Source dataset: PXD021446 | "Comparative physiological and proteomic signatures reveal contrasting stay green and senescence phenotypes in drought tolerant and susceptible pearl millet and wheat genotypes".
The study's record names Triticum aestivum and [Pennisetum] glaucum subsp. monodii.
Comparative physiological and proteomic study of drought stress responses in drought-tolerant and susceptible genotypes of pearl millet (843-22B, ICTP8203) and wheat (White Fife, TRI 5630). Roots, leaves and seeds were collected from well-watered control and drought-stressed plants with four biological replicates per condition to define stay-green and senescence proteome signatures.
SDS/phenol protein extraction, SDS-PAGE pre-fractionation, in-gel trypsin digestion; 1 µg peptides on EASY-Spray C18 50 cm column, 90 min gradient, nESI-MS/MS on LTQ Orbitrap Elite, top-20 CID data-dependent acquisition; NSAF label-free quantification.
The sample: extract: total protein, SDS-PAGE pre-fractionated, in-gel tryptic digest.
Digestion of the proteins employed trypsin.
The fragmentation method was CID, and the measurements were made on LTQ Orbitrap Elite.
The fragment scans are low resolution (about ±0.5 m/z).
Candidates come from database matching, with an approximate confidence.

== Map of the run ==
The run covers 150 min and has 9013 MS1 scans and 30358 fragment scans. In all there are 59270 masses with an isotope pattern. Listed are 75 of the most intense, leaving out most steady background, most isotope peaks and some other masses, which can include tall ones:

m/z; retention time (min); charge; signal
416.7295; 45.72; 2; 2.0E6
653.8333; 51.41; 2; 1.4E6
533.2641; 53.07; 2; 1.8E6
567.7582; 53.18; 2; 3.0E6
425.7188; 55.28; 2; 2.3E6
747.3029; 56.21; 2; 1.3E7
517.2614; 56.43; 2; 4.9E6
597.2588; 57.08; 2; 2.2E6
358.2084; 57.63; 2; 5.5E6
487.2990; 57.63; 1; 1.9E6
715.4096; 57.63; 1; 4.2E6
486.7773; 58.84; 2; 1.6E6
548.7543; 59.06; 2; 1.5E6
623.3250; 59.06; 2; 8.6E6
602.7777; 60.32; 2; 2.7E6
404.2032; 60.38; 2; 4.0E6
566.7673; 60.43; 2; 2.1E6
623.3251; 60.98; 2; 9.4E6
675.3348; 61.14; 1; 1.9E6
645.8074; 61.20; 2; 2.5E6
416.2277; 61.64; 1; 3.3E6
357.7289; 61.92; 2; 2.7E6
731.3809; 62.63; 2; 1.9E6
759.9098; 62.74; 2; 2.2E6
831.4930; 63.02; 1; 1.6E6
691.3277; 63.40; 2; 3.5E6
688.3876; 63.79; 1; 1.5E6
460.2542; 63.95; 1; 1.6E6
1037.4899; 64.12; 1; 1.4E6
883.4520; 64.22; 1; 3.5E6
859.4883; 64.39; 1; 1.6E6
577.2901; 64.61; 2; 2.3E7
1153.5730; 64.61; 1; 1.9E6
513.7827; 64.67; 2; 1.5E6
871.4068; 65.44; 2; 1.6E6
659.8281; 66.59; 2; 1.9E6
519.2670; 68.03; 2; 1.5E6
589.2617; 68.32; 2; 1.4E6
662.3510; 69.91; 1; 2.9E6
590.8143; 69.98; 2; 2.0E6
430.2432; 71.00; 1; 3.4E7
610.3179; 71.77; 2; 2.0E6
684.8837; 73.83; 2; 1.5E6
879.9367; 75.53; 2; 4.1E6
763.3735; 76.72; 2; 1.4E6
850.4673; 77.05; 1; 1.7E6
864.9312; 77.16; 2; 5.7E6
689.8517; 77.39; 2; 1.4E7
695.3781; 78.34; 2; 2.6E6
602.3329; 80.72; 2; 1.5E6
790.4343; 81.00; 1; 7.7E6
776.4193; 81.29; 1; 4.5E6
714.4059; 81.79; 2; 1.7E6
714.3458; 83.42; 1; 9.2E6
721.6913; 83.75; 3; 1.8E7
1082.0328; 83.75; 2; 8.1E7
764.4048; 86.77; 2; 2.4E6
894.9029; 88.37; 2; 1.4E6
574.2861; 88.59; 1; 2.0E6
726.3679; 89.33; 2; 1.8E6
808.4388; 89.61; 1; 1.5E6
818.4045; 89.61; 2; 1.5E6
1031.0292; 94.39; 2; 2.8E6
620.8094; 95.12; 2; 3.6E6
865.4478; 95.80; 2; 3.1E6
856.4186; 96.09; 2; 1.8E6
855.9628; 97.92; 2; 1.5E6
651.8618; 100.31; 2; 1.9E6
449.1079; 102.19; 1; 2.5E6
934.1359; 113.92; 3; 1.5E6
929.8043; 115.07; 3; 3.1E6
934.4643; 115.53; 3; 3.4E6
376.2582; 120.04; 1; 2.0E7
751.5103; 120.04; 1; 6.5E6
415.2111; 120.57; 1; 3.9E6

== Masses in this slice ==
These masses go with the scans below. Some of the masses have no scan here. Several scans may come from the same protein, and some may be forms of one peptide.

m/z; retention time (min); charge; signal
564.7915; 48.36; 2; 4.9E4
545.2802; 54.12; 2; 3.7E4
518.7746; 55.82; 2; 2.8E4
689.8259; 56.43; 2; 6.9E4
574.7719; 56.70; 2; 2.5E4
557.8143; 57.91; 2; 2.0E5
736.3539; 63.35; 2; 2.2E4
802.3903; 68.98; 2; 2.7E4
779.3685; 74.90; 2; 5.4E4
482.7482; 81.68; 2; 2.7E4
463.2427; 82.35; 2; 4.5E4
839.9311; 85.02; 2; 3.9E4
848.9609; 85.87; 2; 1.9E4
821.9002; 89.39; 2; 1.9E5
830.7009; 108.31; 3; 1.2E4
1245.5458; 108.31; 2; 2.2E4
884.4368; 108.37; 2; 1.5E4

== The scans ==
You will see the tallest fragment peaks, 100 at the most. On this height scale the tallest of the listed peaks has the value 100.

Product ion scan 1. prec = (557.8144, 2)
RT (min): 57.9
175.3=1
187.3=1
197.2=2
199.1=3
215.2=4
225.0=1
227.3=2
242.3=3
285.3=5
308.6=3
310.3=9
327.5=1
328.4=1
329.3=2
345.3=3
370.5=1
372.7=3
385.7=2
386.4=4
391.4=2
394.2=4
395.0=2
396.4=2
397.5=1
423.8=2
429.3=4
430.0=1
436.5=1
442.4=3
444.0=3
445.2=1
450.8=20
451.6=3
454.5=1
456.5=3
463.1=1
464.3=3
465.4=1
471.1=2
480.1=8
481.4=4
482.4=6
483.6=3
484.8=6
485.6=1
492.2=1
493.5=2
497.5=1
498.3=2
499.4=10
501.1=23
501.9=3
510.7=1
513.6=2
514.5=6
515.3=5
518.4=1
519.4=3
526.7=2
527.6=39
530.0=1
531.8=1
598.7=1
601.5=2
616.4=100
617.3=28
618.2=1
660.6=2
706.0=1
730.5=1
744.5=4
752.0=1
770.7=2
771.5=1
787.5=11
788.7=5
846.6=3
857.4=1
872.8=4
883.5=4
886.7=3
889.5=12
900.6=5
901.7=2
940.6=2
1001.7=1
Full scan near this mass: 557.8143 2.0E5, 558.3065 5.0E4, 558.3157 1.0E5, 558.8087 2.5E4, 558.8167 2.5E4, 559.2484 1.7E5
Putative peptide: LTGQVPSSLGR
Match confidence: fairly confident
From: Leucine-rich repeat-containing N-terminal plant-type domain-containing protein (CFC21_013742, A0A9R1IYJ4, Triticum aestivum)
Ion assignments: 345.3 = y3+ | 450.8 = y9++ | 481.4 = b5-H2O+ | 482.4 = b5-NH3+ | 499.4 = b5+ | 519.4 = y5+ | 616.4 = y6+ | 617.3 = y6+ 13C | 900.6 = y9+ | 901.7 = y9+ 13C

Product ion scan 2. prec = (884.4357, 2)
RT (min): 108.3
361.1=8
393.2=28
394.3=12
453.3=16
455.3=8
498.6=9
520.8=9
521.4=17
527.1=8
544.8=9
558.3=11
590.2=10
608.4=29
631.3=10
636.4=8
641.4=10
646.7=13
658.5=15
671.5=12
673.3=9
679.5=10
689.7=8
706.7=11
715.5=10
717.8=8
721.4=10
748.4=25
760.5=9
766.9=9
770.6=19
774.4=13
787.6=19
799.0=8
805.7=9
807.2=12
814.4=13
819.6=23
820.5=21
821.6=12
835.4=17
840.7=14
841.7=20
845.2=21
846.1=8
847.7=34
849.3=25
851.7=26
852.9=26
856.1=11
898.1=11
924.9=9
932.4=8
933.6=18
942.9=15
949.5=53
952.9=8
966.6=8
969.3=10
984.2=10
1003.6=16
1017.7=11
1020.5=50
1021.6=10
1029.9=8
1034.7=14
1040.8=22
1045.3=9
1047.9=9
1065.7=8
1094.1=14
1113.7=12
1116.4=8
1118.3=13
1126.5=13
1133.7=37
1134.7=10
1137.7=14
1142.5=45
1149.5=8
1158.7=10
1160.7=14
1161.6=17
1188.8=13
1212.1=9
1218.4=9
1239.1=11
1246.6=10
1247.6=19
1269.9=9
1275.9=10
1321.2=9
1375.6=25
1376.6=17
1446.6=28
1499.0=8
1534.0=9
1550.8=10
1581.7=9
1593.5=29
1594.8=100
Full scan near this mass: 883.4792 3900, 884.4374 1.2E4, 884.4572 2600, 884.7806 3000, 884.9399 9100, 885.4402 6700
Putative peptide: DYDVAALANNLSQAFR
Match confidence: confident
From: Uncharacterized protein (CFC21_035362, A0A9R1F5L4, Triticum aestivum)
Ion assignments: 393.2 = y3+ | 521.4 = y4+ | 608.4 = y5+ | 721.4 = y6+ | 748.4 = b7+ | 835.4 = y7+ | 933.6 = b9+ | 949.5 = y8+ | 1020.5 = y9+ | 1021.6 = y9+ 13C | 1116.4 = y10-NH3+ | 1133.7 = y10+ | 1134.7 = y10+ 13C | 1142.5 = b11-H2O+ | 1160.7 = b11+ | 1247.6 = b12+ | 1275.9 = y12+ | 1375.6 = b13+ | 1376.6 = b13+ 13C | 1446.6 = b14+

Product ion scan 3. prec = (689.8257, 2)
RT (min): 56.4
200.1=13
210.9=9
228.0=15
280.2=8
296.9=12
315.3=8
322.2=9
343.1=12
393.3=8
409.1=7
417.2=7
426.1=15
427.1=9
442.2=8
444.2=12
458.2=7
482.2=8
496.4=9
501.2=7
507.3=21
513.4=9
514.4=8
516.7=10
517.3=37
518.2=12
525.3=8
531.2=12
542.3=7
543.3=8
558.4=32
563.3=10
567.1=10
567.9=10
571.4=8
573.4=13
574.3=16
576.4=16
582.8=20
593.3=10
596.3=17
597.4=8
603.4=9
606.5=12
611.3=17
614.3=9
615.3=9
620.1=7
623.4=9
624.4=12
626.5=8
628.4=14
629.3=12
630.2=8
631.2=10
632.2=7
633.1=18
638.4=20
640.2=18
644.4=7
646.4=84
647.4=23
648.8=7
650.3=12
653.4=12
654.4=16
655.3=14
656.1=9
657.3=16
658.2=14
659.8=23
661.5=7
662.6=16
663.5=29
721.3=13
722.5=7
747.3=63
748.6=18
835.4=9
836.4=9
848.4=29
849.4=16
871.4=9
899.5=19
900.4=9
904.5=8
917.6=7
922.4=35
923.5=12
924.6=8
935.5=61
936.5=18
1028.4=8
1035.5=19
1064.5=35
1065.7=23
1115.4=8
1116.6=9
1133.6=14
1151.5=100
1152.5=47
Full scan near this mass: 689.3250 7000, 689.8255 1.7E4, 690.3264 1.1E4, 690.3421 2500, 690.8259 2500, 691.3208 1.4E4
Putative peptide: NLSESTTEDNLR
Match confidence: confident
From: a variant or close relative of Polyadenylate-binding protein (CFC21_071132, A0A9R1KSP2, Triticum aestivum)
Ion assignments: 200.1 = a2+ | 315.3 = b3+ | 426.1 = b4-H2O+ | 444.2 = b4+ | 517.3 = y4+ | 518.2 = y4+ 13C | 531.2 = b5+ | 576.4 = y10++ | 614.3 = b6-H2O+ | 615.3 = b6-NH3+ | 646.4 = y5+ | 647.4 = y5+ 13C | 747.3 = y6+ | 848.4 = y7+ | 849.4 = y7+ 13C | 935.5 = y8+ | 936.5 = y8+ 13C | 1064.5 = y9+ | 1065.7 = y9+ 13C | 1151.5 = y10+ | 1152.5 = y10+ 13C

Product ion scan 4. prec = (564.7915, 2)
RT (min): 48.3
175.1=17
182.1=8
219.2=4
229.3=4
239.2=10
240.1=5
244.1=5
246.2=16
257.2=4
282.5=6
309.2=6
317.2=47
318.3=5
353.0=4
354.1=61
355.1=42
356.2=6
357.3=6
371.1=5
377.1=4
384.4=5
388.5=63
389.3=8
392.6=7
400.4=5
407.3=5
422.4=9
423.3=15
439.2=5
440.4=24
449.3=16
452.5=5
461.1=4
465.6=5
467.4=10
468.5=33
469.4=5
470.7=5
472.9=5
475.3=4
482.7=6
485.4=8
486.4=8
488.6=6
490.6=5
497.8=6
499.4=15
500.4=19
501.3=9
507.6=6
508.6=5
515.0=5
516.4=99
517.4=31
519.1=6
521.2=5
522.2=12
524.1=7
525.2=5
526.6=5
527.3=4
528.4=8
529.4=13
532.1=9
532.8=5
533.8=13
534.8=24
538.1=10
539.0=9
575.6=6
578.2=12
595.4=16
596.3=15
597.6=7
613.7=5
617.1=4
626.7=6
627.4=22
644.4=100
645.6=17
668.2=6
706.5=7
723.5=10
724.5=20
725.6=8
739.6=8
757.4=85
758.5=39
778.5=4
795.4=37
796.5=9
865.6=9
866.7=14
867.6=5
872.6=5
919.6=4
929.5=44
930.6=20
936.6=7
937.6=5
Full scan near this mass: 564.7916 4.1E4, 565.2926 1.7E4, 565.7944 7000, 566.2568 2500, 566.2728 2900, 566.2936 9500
Putative peptide: QAGDLQQAAAR
Match confidence: confident
From: Glycosyltransferase (CFC21_031891, A0A9R1JIG4, Triticum aestivum)
Ion assignments: 175.1 = y1+ | 182.1 = b2-H2O+ | 239.2 = b3-H2O+ | 246.2 = y2+ | 257.2 = b3+ | 317.2 = y3+ | 354.1 = b4-H2O+ | 388.5 = y4+ | 389.3 = y4+ 13C | 485.4 = b5+ | 516.4 = y5+ | 517.4 = y5+ 13C | 644.4 = y6+ | 645.6 = y6+ 13C | 724.5 = b7-NH3+ | 725.6 = b7-NH3+ 13C | 757.4 = y7+ | 758.5 = y7+ 13C | 795.4 = b8-NH3+ | 796.5 = b8-NH3+ 13C | 865.6 = b9-H2O+ | 872.6 = y8+ | 929.5 = y9+ | 930.6 = y9+ 13C | 936.6 = b10-H2O+ | 937.6 = b10-H2O+ 13C

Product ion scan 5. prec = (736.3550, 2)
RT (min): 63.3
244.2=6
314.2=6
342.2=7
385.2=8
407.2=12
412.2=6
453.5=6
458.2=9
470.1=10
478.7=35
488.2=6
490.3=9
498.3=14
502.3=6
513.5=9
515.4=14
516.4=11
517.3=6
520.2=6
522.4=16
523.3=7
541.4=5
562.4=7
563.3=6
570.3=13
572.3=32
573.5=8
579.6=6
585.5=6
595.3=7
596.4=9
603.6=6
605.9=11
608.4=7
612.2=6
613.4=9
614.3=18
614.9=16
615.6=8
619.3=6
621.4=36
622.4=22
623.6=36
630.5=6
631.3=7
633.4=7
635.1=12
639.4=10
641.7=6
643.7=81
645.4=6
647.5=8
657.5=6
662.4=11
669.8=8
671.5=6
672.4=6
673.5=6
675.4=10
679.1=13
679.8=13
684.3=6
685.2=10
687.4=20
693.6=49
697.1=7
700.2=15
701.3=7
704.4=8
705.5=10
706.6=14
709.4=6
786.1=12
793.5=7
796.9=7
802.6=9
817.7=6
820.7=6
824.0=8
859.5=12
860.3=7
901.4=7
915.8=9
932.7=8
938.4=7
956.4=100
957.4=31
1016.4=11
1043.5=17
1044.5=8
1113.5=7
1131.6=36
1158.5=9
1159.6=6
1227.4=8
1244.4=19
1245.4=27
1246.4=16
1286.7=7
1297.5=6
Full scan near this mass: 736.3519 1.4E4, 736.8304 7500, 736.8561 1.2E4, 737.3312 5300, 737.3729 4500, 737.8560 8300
Putative peptide: LLSDSPGDDGGPSVR
Match confidence: confident
From: Serpin domain-containing protein (CFC21_048188, A0A9R1FZX1, Triticum aestivum)
Ion assignments: 314.2 = b3+ | 458.2 = y4+ | 478.7 = y10++ | 488.2 = a5+ | 498.3 = b5-H2O+ or y5-NH3+ | 515.4 = y5+ | 522.4 = y11++ | 572.3 = y6+ | 573.5 = y6+ 13C | 595.3 = b6-H2O+ | 613.4 = b6+ | 623.6 = y13++ | 679.8 = y14++ | 687.4 = y7+ | 859.5 = y9+ | 938.4 = y10-H2O+ | 956.4 = y10+ | 1043.5 = y11+ | 1044.5 = y11+ 13C | 1158.5 = y12+ | 1159.6 = y12+ 13C | 1227.4 = y13-H2O+ | 1245.4 = y13+ | 1246.4 = y13+ 13C | 1297.5 = b14+

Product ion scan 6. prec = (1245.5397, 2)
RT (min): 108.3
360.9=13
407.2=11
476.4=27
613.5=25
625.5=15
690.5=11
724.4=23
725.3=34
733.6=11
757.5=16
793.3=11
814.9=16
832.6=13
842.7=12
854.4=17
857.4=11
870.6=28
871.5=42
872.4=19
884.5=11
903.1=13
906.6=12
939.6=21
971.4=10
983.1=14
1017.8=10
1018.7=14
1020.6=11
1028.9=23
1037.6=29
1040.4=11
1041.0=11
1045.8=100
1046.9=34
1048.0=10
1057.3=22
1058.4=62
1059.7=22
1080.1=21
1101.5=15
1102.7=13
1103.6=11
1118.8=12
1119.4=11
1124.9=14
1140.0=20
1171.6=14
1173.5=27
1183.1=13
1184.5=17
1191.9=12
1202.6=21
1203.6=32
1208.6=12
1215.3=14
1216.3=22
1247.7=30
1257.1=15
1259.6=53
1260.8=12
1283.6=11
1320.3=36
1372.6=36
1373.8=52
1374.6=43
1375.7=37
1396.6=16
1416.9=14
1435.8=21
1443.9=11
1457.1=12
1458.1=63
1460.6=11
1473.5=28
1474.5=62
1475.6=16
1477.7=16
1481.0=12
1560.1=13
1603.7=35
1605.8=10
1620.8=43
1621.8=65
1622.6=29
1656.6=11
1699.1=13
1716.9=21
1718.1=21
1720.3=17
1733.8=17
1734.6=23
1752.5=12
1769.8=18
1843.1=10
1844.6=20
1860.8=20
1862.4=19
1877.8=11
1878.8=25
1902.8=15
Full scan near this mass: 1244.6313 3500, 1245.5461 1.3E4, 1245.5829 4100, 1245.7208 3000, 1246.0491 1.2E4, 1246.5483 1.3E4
Putative peptide: LGDDPDGSLFTNSNWFTFDGER
Match confidence: fairly confident
From: Uncharacterized protein (CFC21_035362, A0A9R1F5L4, Triticum aestivum)
Ion assignments: 476.4 = y4+ | 613.5 = b6+ | 724.4 = y6+ | 757.5 = b8+ | 854.4 = y7-NH3+ | 870.6 = b9+ | 871.5 = y7+ | 872.4 = y7+ 13C | 939.6 = y16++ | 1045.8 = y18++ | 1118.8 = b11+ | 1171.6 = y9+ | 1372.6 = y11+ | 1620.8 = y13+ | 1733.8 = y14+ | 1877.8 = y16+

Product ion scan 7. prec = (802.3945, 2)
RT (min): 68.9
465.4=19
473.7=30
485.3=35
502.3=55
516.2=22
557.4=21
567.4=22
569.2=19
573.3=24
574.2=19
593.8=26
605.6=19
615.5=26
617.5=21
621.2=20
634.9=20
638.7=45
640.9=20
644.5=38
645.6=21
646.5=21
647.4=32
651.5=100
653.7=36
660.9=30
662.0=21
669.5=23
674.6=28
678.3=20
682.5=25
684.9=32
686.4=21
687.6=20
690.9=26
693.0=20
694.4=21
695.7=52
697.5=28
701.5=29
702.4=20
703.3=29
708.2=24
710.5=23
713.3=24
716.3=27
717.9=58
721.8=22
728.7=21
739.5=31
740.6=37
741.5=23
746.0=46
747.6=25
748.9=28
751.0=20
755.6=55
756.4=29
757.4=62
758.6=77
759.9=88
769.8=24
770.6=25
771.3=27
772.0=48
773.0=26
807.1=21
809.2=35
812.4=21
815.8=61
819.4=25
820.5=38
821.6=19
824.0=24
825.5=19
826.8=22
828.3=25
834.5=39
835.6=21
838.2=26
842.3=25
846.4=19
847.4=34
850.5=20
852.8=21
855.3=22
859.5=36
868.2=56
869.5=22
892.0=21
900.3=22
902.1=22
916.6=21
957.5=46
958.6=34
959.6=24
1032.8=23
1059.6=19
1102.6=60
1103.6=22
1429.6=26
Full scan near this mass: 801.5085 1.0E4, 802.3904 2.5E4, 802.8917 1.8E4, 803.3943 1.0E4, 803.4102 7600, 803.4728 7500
Putative peptide: (ac)-MESTRAELAAPTER
Match confidence: fairly confident
From: Glycosyltransferase (CFC21_031891, A0A9R1JIG4, Triticum aestivum)
Ion assignments: 502.3 = y4+ | 557.4 = y10++ | 573.3 = y5+ | 644.5 = y6+ | 645.6 = y6+ 13C | 647.4 = b5+ | 651.5 = y12++ | 701.5 = b6-NH3+ | 757.4 = y7+ | 847.4 = b7+ | 957.5 = y9+ | 958.6 = y9+ 13C | 1102.6 = b10+ | 1103.6 = b10+ 13C | 1429.6 = b13+

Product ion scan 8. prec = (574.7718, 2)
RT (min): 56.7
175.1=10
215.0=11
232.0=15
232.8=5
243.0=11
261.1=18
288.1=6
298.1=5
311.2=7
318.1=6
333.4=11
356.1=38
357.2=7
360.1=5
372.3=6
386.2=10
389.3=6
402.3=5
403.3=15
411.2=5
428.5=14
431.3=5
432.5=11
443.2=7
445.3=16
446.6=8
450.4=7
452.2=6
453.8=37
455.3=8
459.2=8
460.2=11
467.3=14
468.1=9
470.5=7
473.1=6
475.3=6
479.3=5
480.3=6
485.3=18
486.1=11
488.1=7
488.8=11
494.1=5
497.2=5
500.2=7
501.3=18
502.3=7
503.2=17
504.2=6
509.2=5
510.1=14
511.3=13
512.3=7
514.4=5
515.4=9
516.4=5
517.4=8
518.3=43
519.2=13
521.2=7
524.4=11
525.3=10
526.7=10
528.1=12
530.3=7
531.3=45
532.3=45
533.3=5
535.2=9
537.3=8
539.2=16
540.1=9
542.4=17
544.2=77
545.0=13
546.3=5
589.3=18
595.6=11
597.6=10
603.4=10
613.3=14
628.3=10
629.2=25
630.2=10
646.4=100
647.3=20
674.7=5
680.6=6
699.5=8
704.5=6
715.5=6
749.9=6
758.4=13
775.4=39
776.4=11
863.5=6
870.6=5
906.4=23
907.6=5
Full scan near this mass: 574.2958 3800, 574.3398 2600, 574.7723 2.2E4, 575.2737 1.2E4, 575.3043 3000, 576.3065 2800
Putative peptide: not identified

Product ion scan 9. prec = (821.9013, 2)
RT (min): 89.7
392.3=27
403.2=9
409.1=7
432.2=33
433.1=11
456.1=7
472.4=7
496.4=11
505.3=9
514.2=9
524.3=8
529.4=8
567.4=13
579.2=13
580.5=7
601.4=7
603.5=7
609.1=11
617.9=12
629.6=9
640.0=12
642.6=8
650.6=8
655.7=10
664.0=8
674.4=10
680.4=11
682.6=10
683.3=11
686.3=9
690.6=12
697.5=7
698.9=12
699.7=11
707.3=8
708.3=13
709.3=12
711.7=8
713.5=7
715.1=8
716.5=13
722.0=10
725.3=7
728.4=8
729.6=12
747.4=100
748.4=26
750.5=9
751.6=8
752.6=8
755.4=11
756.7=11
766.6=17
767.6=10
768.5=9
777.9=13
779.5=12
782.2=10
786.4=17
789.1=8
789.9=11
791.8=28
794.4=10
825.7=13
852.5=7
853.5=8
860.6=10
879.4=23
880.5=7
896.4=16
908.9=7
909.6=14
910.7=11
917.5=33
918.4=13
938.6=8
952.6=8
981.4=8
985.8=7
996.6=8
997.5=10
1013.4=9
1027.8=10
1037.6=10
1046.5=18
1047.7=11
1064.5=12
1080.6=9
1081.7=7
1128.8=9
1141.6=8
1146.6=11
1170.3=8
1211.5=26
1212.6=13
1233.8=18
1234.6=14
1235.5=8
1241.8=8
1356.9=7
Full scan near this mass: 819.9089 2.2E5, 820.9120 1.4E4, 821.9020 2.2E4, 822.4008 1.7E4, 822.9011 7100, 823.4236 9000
Putative peptide: FYDK(carb)EGLPAFPMGK
Match confidence: fairly confident
From: Ketol-acid reductoisomerase, chloroplastic (A0A3B6A1F1, Triticum aestivum)
Ion assignments: 432.2 = y4+ | 433.1 = y4+ 13C | 579.2 = y5+ or b4-H2O+ | 708.3 = b5-H2O+ | 747.4 = y7+ | 748.4 = y7+ 13C | 879.4 = b7-NH3+ | 880.5 = b7-NH3+ 13C | 896.4 = b7+ | 917.5 = y9+ | 918.4 = y9+ 13C | 1046.5 = y10+ | 1047.7 = y10+ 13C | 1064.5 = b9+ | 1211.5 = b10+ | 1212.6 = b10+ 13C

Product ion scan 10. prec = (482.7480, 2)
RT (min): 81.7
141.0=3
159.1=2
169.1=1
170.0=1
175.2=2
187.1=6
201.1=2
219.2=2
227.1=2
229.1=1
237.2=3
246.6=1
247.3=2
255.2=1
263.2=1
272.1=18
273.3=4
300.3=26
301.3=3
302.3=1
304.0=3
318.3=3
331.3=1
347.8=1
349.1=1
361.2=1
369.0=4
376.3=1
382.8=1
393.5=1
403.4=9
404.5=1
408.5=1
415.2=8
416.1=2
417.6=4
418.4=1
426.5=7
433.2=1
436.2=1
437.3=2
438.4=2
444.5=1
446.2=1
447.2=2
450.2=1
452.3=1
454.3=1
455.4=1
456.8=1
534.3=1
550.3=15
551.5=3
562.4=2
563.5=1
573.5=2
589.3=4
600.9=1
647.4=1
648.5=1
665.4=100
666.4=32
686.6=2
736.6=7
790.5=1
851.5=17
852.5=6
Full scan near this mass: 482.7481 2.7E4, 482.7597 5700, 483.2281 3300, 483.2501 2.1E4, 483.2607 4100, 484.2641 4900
Putative peptide: IWDFVER
Match confidence: fairly confident
From: Uncharacterized protein (CFC21_076539, A0A9R1KYM4, Triticum aestivum)
Ion assignments: 159.1 = immonium W | 272.1 = a2+ | 300.3 = b2+ | 304.0 = y2+ | 403.4 = y3+ | 404.5 = y3+ 13C | 415.2 = b3+ | 416.1 = b3+ 13C | 426.5 = y6++ | 550.3 = y4+ | 551.5 = y4+ 13C | 562.4 = b4+ | 665.4 = y5+ | 666.4 = y5+ 13C | 851.5 = y6+ | 852.5 = y6+ 13C

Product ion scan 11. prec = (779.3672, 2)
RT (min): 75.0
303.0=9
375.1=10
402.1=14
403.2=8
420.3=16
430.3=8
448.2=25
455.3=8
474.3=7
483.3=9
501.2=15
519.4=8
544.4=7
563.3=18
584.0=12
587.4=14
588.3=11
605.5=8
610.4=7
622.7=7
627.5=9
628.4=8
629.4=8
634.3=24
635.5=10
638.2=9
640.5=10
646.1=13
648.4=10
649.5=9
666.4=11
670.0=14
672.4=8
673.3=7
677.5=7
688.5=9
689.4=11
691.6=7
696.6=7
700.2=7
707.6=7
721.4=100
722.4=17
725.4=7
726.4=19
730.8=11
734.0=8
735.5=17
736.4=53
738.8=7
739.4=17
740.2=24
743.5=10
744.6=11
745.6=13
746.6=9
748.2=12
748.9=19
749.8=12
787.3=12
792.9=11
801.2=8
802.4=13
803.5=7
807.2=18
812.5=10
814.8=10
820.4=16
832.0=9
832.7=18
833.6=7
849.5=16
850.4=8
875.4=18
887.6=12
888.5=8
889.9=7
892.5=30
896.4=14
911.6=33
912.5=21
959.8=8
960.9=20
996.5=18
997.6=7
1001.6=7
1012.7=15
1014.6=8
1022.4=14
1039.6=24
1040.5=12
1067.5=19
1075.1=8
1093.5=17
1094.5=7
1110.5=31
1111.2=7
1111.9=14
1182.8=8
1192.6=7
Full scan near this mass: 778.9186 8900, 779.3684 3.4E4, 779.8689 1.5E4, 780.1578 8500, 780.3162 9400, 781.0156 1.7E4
Putative peptide: GSGFVAFK(carb)SADDASR
Match confidence: fairly confident
From: Polyadenylate-binding protein (CFC21_071132, A0A9R1KSP2, Triticum aestivum)
Ion assignments: 420.3 = a5+ | 448.2 = y4+ or b5+ | 501.2 = b6-H2O+ | 519.4 = b6+ | 563.3 = y5+ | 605.5 = y11++ | 634.3 = y6+ | 635.5 = y6+ 13C | 666.4 = b7+ | 707.6 = y13++ | 721.4 = y7+ | 722.4 = y7+ 13C | 820.4 = b8-NH3+ | 875.4 = y8-NH3+ | 892.5 = y8+ | 1039.6 = y9+ | 1040.5 = y9+ 13C | 1093.5 = b11-NH3+ or y10-NH3+ | 1110.5 = y10+ | 1192.6 = y11-NH3+

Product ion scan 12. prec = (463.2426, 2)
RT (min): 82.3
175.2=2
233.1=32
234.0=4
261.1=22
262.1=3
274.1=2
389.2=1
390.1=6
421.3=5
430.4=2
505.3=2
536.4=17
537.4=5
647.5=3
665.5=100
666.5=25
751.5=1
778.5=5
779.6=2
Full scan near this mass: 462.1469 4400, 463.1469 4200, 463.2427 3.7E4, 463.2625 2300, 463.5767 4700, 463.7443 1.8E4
Putative peptide: FLEDFVR
Match confidence: confident
From: Putative PDI-like protein (pdil7-1, D8L9A7, Triticum aestivum)
Ion assignments: 175.2 = y1+ | 233.1 = a2+ | 261.1 = b2+ | 421.3 = y3+ | 505.3 = b4+ | 536.4 = y4+ | 537.4 = y4+ 13C | 647.5 = y5-H2O+ | 665.5 = y5+ | 666.5 = y5+ 13C | 751.5 = b6+ | 778.5 = y6+ | 779.6 = y6+ 13C

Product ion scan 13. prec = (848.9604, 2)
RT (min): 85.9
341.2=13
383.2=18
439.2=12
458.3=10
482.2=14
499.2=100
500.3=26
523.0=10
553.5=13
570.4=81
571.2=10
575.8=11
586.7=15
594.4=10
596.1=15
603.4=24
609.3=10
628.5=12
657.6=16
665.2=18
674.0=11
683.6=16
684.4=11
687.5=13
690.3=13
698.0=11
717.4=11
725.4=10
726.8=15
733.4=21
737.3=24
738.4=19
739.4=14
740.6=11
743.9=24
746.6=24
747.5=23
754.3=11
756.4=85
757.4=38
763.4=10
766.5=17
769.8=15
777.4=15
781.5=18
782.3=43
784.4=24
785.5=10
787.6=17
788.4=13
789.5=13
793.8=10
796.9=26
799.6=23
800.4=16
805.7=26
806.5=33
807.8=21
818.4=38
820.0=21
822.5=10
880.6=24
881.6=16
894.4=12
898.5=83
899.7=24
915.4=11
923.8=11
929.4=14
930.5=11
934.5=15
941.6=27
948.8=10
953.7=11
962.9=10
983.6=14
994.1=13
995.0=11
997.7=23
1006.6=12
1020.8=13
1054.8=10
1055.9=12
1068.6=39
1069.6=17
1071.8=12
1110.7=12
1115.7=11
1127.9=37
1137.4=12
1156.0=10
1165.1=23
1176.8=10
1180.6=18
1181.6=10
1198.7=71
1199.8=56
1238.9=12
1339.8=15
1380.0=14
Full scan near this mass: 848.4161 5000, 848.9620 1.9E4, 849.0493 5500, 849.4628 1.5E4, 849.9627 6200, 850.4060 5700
Putative peptide: TADK(carb)GLAVAAWAPQVR
Match confidence: tentative
Next best: (carb)-TADKGLAVAAWAPQVR (doubtful)
The site of the modification is ambiguous.
From: Glycosyltransferase (CFC21_031891, A0A9R1JIG4, Triticum aestivum)
Ion assignments, taking the likeliest candidate: 499.2 = y4+ or b5-NH3+ | 570.4 = y5+ | 571.2 = y5+ 13C | 756.4 = y6+ | 757.4 = y6+ 13C | 781.5 = b8-H2O+ | 799.6 = b8+ | 898.5 = y8+ | 899.7 = y8+ 13C | 941.6 = b10+ | 997.7 = y9+ | 1068.6 = y10+ | 1069.6 = y10+ 13C | 1110.7 = b11-NH3+ | 1127.9 = b11+ | 1180.6 = b12-H2O+ | 1198.7 = b12+ | 1199.8 = b12+ 13C | 1238.9 = y12+

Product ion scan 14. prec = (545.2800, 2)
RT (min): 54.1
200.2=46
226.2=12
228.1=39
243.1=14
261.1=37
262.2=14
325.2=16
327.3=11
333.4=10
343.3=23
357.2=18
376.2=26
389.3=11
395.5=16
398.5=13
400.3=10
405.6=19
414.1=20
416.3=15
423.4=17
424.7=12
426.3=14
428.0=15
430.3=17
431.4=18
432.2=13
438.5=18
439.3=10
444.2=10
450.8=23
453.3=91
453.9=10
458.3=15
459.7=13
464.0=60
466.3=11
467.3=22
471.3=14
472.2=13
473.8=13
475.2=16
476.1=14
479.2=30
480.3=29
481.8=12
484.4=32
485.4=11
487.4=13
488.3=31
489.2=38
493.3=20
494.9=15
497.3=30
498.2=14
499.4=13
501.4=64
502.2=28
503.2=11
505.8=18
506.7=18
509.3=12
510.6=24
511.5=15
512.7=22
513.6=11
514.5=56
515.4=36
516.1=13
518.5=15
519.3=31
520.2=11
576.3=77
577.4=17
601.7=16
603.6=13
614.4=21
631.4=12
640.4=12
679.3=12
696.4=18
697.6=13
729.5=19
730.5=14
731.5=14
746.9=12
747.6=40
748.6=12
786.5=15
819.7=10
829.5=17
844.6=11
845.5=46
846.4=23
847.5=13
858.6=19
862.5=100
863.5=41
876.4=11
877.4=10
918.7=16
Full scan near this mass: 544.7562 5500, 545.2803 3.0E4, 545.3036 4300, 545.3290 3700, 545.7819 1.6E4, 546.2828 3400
Putative peptide: NLDK(carb)SIDNK
Match confidence: fairly confident
From: Polyadenylate-binding protein (CFC21_071132, A0A9R1KSP2, Triticum aestivum)
Ion assignments: 200.2 = a2+ | 228.1 = b2+ | 261.1 = y2+ | 325.2 = b3-H2O+ | 343.3 = b3+ | 376.2 = y3+ | 488.3 = y8++ | 489.2 = y4+ | 497.3 = b4-NH3+ | 576.3 = y5+ | 577.4 = y5+ 13C | 696.4 = b6-H2O+ | 747.6 = y6+ | 748.6 = y6+ 13C | 829.5 = b7+ | 862.5 = y7+ | 863.5 = y7+ 13C

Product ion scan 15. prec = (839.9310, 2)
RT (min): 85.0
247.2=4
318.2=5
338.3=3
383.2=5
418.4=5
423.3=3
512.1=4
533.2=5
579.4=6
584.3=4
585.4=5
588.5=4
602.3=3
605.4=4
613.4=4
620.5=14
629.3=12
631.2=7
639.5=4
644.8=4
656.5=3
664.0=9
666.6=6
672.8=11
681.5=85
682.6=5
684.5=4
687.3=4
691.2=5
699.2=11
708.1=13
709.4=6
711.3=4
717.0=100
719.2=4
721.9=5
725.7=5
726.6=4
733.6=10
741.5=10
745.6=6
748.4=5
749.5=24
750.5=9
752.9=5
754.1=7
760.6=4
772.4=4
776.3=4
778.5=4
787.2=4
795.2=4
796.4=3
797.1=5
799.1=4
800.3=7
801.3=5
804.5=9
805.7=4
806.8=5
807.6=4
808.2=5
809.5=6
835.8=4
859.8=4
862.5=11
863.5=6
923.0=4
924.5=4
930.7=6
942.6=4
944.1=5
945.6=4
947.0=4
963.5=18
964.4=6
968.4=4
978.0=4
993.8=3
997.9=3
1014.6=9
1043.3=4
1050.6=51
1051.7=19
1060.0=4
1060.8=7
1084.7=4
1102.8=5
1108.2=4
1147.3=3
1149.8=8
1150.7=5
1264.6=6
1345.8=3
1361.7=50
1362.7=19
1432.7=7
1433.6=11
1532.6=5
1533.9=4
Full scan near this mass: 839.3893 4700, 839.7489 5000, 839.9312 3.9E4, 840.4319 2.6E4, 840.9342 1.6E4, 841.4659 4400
Putative peptide: FVAPDVSTLESDSAIK
Match confidence: confident
From: Putative PDI-like protein (pdil7-1, D8L9A7, Triticum aestivum)
Ion assignments: 247.2 = b2+ | 318.2 = b3+ | 418.4 = y4+ | 602.3 = y6-H2O+ | 620.5 = y6+ | 629.3 = b6+ | 672.8 = y13-H2O++ or y13-NH3++ | 681.5 = y13++ | 708.1 = y14-H2O++ | 717.0 = y14++ | 749.5 = y7+ | 750.5 = y7+ 13C | 862.5 = y8+ | 863.5 = y8+ 13C | 930.7 = b9+ | 945.6 = y9-H2O+ | 963.5 = y9+ | 964.4 = y9+ 13C | 1050.6 = y10+ | 1051.7 = y10+ 13C | 1264.6 = y12+ | 1361.7 = y13+ | 1362.7 = y13+ 13C | 1432.7 = y14+

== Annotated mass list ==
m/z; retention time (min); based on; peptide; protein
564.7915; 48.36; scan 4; QAGDLQQAAAR; Glycosyltransferase (A0A9R1JIG4)
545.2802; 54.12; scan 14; NLDK(carb)SIDNK; Polyadenylate-binding protein (A0A9R1KSP2)
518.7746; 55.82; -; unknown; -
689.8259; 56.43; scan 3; NLSESTTEDNLR; a variant or close relative of Polyadenylate-binding protein (A0A9R1KSP2)
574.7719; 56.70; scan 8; unknown; -
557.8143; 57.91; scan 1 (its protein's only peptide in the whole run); LTGQVPSSLGR; Leucine-rich repeat-containing N-terminal plant-type domain-containing protein (A0A9R1IYJ4) (rests on one peptide)
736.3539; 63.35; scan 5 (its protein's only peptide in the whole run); LLSDSPGDDGGPSVR; Serpin domain-containing protein (A0A9R1FZX1) (rests on one peptide)
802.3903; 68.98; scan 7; (ac)-MESTRAELAAPTER; Glycosyltransferase (A0A9R1JIG4)
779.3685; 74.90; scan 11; GSGFVAFK(carb)SADDASR; Polyadenylate-binding protein (A0A9R1KSP2)
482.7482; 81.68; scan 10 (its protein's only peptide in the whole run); IWDFVER; Uncharacterized protein (A0A9R1KYM4) (rests on one peptide)
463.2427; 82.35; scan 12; FLEDFVR; pdil7-1
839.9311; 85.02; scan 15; FVAPDVSTLESDSAIK; pdil7-1
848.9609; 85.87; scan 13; TADK(carb)GLAVAAWAPQVR (site uncertain); Glycosyltransferase (A0A9R1JIG4)
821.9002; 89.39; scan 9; FYDK(carb)EGLPAFPMGK; Ketol-acid reductoisomerase, chloroplastic (A0A3B6A1F1)
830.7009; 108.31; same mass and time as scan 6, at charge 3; LGDDPDGSLFTNSNWFTFDGER; Uncharacterized protein (A0A9R1F5L4)
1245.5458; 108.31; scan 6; LGDDPDGSLFTNSNWFTFDGER; Uncharacterized protein (A0A9R1F5L4)
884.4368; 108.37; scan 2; DYDVAALANNLSQAFR; Uncharacterized protein (A0A9R1F5L4)

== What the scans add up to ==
- Scans 2 and 6: 2 peptides of Uncharacterized protein (CFC21_035362, A0A9R1F5L4, Triticum aestivum). These scans cover residues 516-531 and 570-591 of its 808 residues.
- Scans 3, 11 and 14: 3 peptides of Polyadenylate-binding protein (CFC21_071132, A0A9R1KSP2, Triticum aestivum) or of its close relatives.
- Scans 4, 7 and 13: 3 peptides of Glycosyltransferase (CFC21_031891, A0A9R1JIG4, Triticum aestivum). These scans cover residues 1-14, 343-358 and 441-451 of its 479 residues.
- Scans 12 and 15: 2 peptides of Putative PDI-like protein (pdil7-1, D8L9A7, Triticum aestivum). These scans cover residues 142-157 and 236-242 of its 417 residues.